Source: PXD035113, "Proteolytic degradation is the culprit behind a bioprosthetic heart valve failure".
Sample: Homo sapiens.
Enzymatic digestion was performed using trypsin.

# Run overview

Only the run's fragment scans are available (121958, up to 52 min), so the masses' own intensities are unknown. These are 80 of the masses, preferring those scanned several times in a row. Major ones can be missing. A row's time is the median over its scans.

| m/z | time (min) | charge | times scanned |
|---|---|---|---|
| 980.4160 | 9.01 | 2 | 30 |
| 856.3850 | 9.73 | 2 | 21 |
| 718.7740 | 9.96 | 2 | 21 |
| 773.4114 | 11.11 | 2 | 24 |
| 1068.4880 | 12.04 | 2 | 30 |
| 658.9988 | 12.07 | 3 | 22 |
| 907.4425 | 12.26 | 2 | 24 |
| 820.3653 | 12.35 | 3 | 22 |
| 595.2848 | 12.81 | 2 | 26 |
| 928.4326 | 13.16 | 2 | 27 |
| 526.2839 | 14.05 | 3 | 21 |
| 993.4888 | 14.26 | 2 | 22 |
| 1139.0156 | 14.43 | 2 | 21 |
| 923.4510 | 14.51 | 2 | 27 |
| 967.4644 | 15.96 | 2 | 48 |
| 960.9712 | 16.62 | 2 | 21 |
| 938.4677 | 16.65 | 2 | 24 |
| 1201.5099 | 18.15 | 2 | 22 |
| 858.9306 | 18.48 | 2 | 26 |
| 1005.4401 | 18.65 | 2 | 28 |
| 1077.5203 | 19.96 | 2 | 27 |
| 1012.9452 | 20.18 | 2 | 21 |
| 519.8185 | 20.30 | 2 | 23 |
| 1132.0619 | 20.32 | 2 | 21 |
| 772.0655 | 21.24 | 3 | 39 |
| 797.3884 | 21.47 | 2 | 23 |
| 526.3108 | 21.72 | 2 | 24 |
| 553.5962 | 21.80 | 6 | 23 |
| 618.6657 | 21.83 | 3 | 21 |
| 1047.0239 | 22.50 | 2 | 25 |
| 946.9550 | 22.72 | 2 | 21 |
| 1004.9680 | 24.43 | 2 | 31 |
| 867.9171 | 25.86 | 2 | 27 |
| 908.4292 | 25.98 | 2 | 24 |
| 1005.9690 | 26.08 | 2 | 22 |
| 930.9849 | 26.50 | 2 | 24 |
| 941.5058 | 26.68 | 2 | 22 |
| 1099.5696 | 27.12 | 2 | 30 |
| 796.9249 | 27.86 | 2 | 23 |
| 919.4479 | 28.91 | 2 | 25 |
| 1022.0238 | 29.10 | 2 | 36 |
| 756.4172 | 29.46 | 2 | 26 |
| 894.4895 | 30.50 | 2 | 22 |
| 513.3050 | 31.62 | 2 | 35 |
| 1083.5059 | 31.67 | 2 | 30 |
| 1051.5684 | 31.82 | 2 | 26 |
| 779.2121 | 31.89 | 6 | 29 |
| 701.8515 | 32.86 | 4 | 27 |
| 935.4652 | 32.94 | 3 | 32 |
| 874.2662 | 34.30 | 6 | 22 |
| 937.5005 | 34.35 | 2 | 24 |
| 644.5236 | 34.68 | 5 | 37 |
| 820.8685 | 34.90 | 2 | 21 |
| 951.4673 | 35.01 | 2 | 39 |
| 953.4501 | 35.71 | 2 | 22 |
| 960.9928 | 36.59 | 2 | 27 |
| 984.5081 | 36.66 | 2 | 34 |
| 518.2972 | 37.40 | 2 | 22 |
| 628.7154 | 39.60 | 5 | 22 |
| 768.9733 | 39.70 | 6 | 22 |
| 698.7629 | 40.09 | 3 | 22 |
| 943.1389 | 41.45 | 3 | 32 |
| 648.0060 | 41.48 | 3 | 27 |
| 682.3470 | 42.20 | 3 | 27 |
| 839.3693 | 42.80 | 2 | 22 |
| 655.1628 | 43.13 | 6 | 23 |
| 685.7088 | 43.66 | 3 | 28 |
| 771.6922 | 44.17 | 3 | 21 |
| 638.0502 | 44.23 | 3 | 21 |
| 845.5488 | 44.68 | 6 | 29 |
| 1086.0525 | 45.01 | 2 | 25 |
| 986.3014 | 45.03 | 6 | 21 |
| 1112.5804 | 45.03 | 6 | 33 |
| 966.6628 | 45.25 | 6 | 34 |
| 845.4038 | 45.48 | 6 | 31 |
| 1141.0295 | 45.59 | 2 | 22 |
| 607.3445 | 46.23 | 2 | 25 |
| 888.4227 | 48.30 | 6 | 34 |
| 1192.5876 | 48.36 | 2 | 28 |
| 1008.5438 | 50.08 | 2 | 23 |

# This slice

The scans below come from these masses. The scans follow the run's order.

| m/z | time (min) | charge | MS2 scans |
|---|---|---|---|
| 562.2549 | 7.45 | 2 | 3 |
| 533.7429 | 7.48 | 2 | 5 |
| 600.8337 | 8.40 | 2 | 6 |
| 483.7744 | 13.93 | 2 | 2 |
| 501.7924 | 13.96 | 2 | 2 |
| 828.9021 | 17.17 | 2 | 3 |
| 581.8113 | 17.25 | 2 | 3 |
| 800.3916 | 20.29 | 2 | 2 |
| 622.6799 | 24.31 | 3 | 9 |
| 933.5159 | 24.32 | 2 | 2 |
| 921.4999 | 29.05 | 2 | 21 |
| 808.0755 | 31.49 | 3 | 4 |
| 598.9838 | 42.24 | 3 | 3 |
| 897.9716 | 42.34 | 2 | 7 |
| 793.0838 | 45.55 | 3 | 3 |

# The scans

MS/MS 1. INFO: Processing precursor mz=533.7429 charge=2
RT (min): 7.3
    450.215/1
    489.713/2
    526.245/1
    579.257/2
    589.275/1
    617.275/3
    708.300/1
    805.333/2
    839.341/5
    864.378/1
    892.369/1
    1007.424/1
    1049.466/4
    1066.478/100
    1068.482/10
Match: ARMEEMGSR
Match confidence: probable, 90%
Alternative assignments: -
Fragment matches: 450.22 y4; 489.71 y8-NH3++; 579.26 y5; 589.28 a5; 617.28 b5; 708.30 y6; 805.33 b7; 839.34 y7; 864.38 a8; 892.37 b8; 1066.48 prec

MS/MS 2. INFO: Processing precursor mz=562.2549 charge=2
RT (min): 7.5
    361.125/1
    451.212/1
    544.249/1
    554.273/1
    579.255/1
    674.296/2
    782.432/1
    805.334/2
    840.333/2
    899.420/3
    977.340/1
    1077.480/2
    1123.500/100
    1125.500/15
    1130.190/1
Match: [+57.0215]-ARMEEMGSR
Match confidence: unlikely, 15%
Alternative assignments: ARM[+57.0215]EEMGSR - unlikely, 15%; ARME[+57.0215]EMGSR - unlikely, 10%
The site of the modification is ambiguous.
Fragment matches for the first candidate: 579.26 y5; 674.30 b5; 805.33 b6; 1123.50 prec

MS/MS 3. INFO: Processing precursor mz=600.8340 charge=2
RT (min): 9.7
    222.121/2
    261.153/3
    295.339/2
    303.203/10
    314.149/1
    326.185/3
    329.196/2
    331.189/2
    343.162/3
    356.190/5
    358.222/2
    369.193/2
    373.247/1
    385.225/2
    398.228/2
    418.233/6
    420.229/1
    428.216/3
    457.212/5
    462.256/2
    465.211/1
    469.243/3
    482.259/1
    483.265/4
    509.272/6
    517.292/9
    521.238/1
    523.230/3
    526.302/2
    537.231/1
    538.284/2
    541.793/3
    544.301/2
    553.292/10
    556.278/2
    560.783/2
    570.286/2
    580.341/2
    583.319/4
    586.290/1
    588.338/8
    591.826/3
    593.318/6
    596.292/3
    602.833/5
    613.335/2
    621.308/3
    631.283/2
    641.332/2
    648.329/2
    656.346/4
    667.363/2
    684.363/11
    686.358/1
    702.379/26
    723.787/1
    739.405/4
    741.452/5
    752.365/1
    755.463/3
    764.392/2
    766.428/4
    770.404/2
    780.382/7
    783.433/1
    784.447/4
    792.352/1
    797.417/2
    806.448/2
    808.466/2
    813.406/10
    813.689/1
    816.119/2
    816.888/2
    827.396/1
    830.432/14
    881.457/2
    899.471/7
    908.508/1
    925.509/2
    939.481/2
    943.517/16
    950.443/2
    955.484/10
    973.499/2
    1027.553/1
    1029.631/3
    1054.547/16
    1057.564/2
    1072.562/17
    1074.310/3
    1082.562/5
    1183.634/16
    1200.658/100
Match: KEGQAVAVPSSK
Match confidence: confident, 99%
Alternative assignments: -
Fragment matches: 418.23 y4; 517.29 y5; 588.34 y6; 591.83 prec-H2O++; 596.29 b6-NH3; 613.34 b6; 684.36 b7; 783.43 b8; 925.51 y10-H2O; 943.52 y10; 1054.55 b11; 1072.56 y11; 1200.66 prec

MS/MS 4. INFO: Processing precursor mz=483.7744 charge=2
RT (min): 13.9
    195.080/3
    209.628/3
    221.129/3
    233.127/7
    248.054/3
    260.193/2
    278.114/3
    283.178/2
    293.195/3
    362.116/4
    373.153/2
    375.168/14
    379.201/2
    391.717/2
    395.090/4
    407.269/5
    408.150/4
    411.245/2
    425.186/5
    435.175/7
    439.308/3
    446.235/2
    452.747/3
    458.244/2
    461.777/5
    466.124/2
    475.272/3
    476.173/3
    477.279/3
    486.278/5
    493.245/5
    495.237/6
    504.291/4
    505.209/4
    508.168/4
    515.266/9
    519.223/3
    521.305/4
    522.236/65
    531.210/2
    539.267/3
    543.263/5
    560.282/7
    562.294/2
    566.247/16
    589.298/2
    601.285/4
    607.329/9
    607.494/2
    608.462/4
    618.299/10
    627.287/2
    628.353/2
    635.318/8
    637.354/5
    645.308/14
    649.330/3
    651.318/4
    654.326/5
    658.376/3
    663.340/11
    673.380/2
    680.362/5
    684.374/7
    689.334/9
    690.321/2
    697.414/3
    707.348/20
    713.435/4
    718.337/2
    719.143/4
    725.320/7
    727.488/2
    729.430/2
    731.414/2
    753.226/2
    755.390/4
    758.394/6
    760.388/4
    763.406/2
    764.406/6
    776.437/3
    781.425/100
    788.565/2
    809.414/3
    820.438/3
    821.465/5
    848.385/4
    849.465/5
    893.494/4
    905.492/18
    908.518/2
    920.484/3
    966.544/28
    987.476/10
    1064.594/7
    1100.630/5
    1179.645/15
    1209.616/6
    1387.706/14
Match: [+57.0215]-KPYNFLK
Match confidence: possible, 45%
Alternative assignments: K[+57.0215]PYNFLK - possible, 40%
The site of the modification is ambiguous.
Fragment matches for the first candidate: 260.19 y2; 283.18 b2; 375.17 internal PYN; 407.27 y3; 446.24 b3; 504.29 y4-NH3; 521.31 y4; 522.24 internal PYNF; 543.26 b4-NH3; 560.28 b4; 635.32 internal PYNFL; 684.37 y5; 689.33 b5-H2O; 690.32 b5-NH3; 707.35 b5; 764.41 y6-NH3; 781.43 y6; 820.44 b6; 966.54 prec

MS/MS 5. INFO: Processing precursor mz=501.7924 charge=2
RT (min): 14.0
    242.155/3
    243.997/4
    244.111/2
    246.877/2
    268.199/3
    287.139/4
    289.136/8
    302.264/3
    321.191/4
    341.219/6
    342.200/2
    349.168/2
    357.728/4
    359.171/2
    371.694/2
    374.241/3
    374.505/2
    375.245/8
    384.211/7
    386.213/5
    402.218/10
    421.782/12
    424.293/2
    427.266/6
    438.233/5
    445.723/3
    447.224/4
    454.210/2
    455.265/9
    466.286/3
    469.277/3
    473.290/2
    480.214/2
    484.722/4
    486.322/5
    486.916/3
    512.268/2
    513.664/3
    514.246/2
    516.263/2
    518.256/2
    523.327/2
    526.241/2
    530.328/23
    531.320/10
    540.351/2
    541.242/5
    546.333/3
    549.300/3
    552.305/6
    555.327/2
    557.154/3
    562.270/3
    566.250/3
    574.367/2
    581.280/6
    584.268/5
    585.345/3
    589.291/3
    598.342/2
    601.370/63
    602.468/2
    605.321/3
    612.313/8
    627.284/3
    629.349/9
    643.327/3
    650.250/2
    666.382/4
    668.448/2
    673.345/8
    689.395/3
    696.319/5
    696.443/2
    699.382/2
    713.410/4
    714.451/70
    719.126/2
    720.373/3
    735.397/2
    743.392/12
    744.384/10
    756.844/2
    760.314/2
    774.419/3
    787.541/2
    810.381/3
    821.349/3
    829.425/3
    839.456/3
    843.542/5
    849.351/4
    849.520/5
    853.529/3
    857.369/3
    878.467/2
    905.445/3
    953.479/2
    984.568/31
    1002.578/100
Match: C[+57.0215]KIAGVNIK
Match confidence: confident, 99%
Alternative assignments: -
Fragment matches: 289.14 b2; 341.22 internal IAGV; 357.73 y7++; 374.24 y3; 384.21 b3-H2O; 402.22 b3; 421.78 y8++; 512.27 b5-H2O; 530.33 y5; 601.37 y6; 612.31 b6-NH3; 629.35 b6; 714.45 y7; 743.39 b7; 839.46 b8-NH3; 1002.58 prec

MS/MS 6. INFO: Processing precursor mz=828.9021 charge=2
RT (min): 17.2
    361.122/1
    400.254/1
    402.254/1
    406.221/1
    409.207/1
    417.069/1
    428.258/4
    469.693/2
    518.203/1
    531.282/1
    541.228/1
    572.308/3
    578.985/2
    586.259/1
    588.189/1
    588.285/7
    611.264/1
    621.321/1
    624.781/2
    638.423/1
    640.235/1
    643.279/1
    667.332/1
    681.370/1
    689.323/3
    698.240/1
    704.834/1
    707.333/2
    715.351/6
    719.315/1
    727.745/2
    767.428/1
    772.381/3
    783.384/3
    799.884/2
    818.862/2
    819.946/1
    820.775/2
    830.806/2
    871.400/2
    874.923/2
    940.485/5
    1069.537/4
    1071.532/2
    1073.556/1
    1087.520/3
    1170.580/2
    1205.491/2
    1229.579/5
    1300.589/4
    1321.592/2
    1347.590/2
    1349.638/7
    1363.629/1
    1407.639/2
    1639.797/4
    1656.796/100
Match: LDKAC[+57.0215]EPGVDYVYK
Match confidence: probable, 90%
Alternative assignments: -
Fragment matches: 400.25 a4; 428.26 b4; 572.31 y4; 588.29 b5; 624.78 b11++; 871.40 b8; 940.49 y8; 1069.54 y9; 1300.59 y11; 1656.80 prec

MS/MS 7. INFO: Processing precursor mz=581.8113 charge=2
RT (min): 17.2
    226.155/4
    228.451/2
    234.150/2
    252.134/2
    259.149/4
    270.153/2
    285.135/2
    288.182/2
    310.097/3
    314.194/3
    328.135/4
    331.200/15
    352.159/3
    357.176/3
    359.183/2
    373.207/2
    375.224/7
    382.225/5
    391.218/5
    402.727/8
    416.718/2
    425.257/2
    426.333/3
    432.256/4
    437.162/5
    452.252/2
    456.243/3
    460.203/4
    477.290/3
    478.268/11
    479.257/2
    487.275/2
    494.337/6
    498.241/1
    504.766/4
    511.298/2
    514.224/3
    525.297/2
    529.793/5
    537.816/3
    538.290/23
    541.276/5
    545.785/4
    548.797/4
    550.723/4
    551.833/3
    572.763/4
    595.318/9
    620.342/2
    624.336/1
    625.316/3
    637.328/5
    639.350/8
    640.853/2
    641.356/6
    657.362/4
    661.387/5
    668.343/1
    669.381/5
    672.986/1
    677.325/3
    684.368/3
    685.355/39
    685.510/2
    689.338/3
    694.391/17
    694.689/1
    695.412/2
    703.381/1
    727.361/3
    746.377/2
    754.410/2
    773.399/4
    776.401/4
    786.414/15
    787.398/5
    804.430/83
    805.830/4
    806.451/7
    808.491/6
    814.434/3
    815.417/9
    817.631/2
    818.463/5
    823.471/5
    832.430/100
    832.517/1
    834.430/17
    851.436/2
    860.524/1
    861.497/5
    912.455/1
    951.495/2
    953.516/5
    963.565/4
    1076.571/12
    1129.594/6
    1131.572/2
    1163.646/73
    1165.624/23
Match: RPHFFFPKS
Match confidence: probable, 90%
Alternative assignments: -
Fragment matches: 331.20 y3; 373.21 b3-H2O; 391.22 b3; 416.72 b6++; 456.24 b7-H2O++; 478.27 y4; 538.29 b4; 657.36 a5; 685.36 b5; 804.43 a6; 832.43 b6; 912.46 b7-NH3

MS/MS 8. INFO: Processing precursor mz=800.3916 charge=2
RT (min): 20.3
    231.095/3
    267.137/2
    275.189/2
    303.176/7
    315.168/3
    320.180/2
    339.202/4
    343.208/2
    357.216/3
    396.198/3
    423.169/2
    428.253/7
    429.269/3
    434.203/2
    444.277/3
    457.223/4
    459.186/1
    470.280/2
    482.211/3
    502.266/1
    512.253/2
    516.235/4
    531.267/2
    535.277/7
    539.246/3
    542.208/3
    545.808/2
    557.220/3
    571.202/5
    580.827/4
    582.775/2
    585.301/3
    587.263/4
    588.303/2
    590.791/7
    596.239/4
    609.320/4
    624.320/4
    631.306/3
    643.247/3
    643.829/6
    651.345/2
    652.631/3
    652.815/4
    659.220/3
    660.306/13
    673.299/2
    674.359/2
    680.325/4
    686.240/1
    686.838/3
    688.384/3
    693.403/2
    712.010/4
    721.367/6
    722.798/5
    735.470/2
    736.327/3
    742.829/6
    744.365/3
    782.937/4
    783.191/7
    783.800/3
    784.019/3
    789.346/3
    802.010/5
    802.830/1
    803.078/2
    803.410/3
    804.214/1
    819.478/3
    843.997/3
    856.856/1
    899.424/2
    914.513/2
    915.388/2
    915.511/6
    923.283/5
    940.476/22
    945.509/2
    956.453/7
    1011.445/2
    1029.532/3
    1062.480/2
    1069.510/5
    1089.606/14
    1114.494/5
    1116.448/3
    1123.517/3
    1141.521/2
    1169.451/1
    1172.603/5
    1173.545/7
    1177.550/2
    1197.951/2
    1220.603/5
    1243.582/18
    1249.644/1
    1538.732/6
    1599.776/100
Match: LDKACEPGVDYVYK
Match confidence: possible, 45%
Alternative assignments: -
Fragment matches: 339.20 b3-H2O; 357.22 b3; 428.25 b4; 457.22 b9++; 531.27 b5; 535.28 y9++; 587.26 b11-H2O++; 660.31 b6; 940.48 y8; 1011.45 b10-NH3; 1069.51 y9; 1173.55 b11-H2O; 1243.58 y11; 1599.78 prec

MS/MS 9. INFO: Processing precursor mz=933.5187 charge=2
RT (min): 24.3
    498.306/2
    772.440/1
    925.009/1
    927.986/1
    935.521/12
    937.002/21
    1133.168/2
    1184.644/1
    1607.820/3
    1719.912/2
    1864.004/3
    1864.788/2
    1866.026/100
Match: RLLDTAGHQQPFLELK
Match confidence: possible, 60%
Alternative assignments: -
Fragment matches: 498.31 b4; 925.01 prec-NH3++; 1719.91 b15; 1866.03 prec

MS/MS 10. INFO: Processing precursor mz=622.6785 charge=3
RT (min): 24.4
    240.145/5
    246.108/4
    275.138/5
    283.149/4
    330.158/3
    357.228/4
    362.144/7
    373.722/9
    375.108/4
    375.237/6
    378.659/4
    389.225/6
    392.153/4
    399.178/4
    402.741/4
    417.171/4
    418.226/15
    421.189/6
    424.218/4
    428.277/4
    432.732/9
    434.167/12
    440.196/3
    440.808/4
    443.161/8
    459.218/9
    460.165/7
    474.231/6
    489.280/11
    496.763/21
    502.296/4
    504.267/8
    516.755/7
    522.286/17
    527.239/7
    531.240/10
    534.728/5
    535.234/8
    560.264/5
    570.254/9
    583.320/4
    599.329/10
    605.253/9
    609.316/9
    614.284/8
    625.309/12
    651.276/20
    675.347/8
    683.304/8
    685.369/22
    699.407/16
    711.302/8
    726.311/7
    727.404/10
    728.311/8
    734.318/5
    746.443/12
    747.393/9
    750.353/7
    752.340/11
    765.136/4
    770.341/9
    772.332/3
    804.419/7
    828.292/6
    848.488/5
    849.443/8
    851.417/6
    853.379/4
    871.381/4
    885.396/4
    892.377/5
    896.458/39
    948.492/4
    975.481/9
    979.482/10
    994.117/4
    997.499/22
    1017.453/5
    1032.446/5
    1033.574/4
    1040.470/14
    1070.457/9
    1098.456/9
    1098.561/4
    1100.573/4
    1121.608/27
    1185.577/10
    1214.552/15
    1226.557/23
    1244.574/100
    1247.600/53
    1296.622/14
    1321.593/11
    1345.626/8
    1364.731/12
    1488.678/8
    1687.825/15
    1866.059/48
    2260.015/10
Match: RLLDTAGHQQPFLELK
Match confidence: probable, 90%
Alternative assignments: -
Fragment matches: 373.72 y6++; 424.22 b8-NH3++; 432.73 b8++; 496.76 b9++; 609.32 b11++; 699.41 a7; 727.40 b7; 746.44 y6; 975.48 b9-NH3; 1121.61 y9-H2O

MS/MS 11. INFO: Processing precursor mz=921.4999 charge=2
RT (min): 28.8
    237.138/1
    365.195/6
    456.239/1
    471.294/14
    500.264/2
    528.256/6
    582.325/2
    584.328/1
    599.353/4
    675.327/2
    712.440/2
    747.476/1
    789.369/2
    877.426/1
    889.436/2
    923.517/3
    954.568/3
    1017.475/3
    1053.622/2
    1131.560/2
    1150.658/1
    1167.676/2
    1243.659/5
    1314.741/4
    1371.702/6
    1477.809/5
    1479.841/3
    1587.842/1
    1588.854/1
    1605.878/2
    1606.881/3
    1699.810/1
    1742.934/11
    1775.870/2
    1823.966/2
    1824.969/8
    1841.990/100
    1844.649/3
Match: VHQYFNVELIQPGAVK
Match confidence: confident, 99%
Alternative assignments: -
Fragment matches: 237.14 b2; 365.20 b3; 471.29 y5; 500.26 a4; 528.26 b4; 582.33 y6-NH3; 599.35 y6; 675.33 b5; 712.44 y7; 789.37 b6; 954.57 y9; 1017.48 b8; 1053.62 y10; 1150.66 y11-NH3; 1167.68 y11; 1243.66 b10; 1314.74 y12; 1371.70 b11; 1477.81 y13; 1587.84 y14-H2O; 1588.85 y14-NH3; 1605.88 y14; 1606.88 y14 isotope; 1742.93 y15; 1841.99 prec

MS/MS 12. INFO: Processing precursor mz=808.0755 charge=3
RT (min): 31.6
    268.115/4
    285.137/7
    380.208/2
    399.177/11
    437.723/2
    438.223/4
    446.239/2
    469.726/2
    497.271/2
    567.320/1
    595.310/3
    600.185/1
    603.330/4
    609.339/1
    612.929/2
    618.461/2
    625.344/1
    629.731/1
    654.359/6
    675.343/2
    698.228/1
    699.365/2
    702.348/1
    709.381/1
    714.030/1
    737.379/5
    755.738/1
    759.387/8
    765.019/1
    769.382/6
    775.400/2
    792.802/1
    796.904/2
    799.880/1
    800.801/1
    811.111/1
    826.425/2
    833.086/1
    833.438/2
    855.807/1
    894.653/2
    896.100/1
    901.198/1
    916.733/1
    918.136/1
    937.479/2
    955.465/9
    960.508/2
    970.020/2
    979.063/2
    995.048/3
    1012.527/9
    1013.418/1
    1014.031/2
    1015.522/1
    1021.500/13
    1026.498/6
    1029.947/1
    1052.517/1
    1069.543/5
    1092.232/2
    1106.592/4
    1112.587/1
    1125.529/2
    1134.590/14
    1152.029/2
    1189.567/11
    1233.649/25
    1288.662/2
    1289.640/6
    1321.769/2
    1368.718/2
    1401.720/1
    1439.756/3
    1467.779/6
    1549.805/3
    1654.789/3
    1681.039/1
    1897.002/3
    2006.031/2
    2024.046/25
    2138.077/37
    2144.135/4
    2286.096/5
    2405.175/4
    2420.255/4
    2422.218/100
Match: FHNPQIHFLVYAWDSTYRK
Match confidence: confident, 99%
Alternative assignments: -
Fragment matches: 285.14 b2; 399.18 b3; 437.72 b7++; 469.73 y7-NH3++; 567.32 y4; 654.36 y5; 709.38 a6; 737.38 b6; 769.38 y6; 955.47 y7; 1012.53 y16++; 1021.50 b8; 1026.50 y8; 1069.54 y17++; 1106.59 a9; 1134.59 b9; 1189.57 y9; 1233.65 b10; 1401.72 y11; 1439.76 a12; 1467.78 b12; 2006.03 y16-H2O; 2024.05 y16; 2138.08 y17; 2422.22 prec

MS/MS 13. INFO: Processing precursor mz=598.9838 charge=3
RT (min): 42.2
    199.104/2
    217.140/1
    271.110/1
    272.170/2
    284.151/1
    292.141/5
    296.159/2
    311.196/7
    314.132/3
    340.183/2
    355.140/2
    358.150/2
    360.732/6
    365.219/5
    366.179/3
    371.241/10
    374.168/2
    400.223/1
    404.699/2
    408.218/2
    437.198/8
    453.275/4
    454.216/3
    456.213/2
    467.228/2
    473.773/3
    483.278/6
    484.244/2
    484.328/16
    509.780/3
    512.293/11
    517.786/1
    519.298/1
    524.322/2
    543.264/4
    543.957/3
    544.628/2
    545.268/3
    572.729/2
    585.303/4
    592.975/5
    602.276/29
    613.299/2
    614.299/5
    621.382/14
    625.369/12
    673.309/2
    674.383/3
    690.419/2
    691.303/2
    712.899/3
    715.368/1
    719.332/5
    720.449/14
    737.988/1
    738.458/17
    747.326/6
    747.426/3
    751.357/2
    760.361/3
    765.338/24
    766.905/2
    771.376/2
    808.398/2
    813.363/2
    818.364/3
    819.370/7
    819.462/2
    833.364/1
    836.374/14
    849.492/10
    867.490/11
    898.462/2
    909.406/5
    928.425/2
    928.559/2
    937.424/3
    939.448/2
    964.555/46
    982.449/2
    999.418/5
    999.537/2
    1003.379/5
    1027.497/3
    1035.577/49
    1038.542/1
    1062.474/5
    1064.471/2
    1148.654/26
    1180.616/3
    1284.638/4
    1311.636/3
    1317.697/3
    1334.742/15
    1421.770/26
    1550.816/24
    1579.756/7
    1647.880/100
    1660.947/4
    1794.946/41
Match: FPESWLWEVHLVPR
Match confidence: confident, 99%
Alternative assignments: -
Fragment matches: 272.17 y2; 311.20 y5++; 360.73 y6++; 366.18 internal EVH; 371.24 y3; 374.17 b3; 484.33 y4; 509.78 y8-NH3++; 592.98 prec-H2O+++; 613.30 internal PESWL; 621.38 y5; 720.45 y6; 760.36 b6; 766.91 y12-H2O++; 849.49 y7; 928.43 b7-H2O; 1035.58 y8; 1148.65 y9; 1311.64 b10; 1317.70 y10-NH3; 1334.74 y10; 1421.77 y11; 1550.82 y12; 1647.88 y13; 1794.95 prec

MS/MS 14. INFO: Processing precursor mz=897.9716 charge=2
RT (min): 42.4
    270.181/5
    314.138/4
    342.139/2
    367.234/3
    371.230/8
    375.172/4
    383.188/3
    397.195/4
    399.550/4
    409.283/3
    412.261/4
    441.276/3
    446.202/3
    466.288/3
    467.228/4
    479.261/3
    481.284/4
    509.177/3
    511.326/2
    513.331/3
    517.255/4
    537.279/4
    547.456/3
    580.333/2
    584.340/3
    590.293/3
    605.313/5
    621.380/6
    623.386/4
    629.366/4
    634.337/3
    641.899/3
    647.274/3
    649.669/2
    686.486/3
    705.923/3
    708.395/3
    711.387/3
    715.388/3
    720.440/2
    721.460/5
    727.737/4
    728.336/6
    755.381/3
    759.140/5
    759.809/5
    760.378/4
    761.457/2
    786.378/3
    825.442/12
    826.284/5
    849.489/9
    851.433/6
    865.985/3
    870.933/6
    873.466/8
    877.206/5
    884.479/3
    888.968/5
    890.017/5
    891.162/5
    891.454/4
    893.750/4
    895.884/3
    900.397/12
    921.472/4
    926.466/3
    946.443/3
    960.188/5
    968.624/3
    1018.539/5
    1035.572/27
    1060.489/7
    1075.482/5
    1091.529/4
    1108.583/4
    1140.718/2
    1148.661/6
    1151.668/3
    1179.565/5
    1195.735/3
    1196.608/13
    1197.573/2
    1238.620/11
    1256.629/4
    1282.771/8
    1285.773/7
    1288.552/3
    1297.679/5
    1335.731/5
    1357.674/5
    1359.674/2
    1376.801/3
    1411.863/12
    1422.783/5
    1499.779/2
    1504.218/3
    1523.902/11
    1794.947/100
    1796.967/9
Same neutral mass as scan 13, at another charge and at about the same time. Shared peaks include scan 13's y5, y6, y7, y8 and y9.
Match: FPESWLWEVHLVPR
Match confidence: likely, 80%
Alternative assignments: -
Fragment matches: 621.38 y5; 647.27 b5; 711.39 y11++; 720.44 y6; 849.49 y7; 888.97 prec-H2O++; 946.44 b7; 1018.54 y8-NH3; 1035.57 y8; 1075.48 b8; 1148.66 y9

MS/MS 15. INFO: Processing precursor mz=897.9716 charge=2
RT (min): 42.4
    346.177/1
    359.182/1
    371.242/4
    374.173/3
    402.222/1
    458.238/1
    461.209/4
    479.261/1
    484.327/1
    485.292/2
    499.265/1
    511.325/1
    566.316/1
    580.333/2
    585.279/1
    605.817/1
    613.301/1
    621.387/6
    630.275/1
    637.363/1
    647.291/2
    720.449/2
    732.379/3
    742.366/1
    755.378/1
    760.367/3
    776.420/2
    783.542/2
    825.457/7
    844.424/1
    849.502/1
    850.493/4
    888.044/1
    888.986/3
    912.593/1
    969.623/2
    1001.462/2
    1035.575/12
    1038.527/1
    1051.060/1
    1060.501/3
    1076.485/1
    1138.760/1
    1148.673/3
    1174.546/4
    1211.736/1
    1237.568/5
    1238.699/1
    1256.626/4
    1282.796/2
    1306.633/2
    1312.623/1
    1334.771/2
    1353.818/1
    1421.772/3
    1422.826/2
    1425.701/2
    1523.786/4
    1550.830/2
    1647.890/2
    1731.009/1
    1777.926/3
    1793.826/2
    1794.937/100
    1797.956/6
Same neutral mass as scan 13, at another charge and at about the same time. The peaks in common include scan 13's y6, y7, y8, y9, y10, y11, y12 and y13.
Match: FPESWLWEVHLVPR
Match confidence: confident, 99%
Alternative assignments: -
Fragment matches: 346.18 a3; 371.24 y3; 374.17 b3; 461.21 b4; 479.26 internal EVHL; 484.33 y4; 566.32 y9-NH3++; 613.30 internal PESWL; 621.39 y5; 647.29 b5; 720.45 y6; 732.38 a6; 742.37 b6-H2O; 760.37 b6; 849.50 y7; 888.99 prec-H2O++; 1035.58 y8; 1148.67 y9; 1174.55 b9; 1334.77 y10; 1421.77 y11; 1523.79 b12; 1550.83 y12; 1647.89 y13; 1794.94 prec

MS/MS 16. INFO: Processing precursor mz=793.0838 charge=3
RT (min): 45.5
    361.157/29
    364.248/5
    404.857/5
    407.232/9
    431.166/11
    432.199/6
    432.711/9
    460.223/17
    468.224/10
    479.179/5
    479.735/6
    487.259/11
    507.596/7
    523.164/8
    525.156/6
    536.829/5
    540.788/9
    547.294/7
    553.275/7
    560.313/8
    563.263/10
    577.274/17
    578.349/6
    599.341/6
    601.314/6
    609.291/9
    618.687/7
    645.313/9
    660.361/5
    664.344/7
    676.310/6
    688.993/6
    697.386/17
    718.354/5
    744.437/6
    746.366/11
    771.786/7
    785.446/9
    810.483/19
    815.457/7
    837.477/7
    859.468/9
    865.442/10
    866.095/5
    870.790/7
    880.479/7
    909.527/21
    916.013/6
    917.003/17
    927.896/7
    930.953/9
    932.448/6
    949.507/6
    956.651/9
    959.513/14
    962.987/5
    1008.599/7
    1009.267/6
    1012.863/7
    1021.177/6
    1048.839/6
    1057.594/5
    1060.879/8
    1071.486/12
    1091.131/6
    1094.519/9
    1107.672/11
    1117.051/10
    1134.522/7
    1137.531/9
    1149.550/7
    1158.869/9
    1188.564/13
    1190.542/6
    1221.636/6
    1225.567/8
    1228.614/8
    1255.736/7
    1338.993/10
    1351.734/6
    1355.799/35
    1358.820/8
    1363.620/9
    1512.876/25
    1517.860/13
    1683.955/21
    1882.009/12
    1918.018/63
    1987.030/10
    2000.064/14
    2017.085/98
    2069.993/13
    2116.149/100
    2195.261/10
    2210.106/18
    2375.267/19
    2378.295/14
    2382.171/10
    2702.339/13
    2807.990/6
Match: NM[+15.9949]VVSFGDGVTFVVVLHQVWK
Match confidence: confident, 99%
Alternative assignments: -
Fragment matches: 361.16 b3; 460.22 b4; 560.31 y4; 676.31 b6-H2O; 697.39 y5; 909.53 y7; 916.01 y16++; 959.51 y17++; 1008.60 y8; 1107.67 y9; 1355.80 y11; 1683.96 y15; 1918.02 y17; 2000.06 y18-NH3; 2017.09 y18; 2116.15 y19

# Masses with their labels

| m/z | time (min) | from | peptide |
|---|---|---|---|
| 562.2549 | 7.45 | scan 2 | [+57.0215]-ARMEEMGSR (only a guess) |
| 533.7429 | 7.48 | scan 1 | ARMEEMGSR |
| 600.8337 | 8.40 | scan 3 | KEGQAVAVPSSK |
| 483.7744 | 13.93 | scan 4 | [+57.0215]-KPYNFLK (site uncertain) |
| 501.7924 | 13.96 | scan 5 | C[+57.0215]KIAGVNIK |
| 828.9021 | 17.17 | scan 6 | LDKAC[+57.0215]EPGVDYVYK |
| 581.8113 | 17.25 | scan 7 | RPHFFFPKS |
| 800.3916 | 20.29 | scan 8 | LDKACEPGVDYVYK (only a guess) |
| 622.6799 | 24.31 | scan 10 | RLLDTAGHQQPFLELK |
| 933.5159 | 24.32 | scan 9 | RLLDTAGHQQPFLELK (uncertain) |
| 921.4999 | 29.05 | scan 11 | VHQYFNVELIQPGAVK |
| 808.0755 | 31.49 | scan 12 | FHNPQIHFLVYAWDSTYRK |
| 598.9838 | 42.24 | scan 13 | FPESWLWEVHLVPR |
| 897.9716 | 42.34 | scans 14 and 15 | FPESWLWEVHLVPR |
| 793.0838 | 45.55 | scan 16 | NM[+15.9949]VVSFGDGVTFVVVLHQVWK |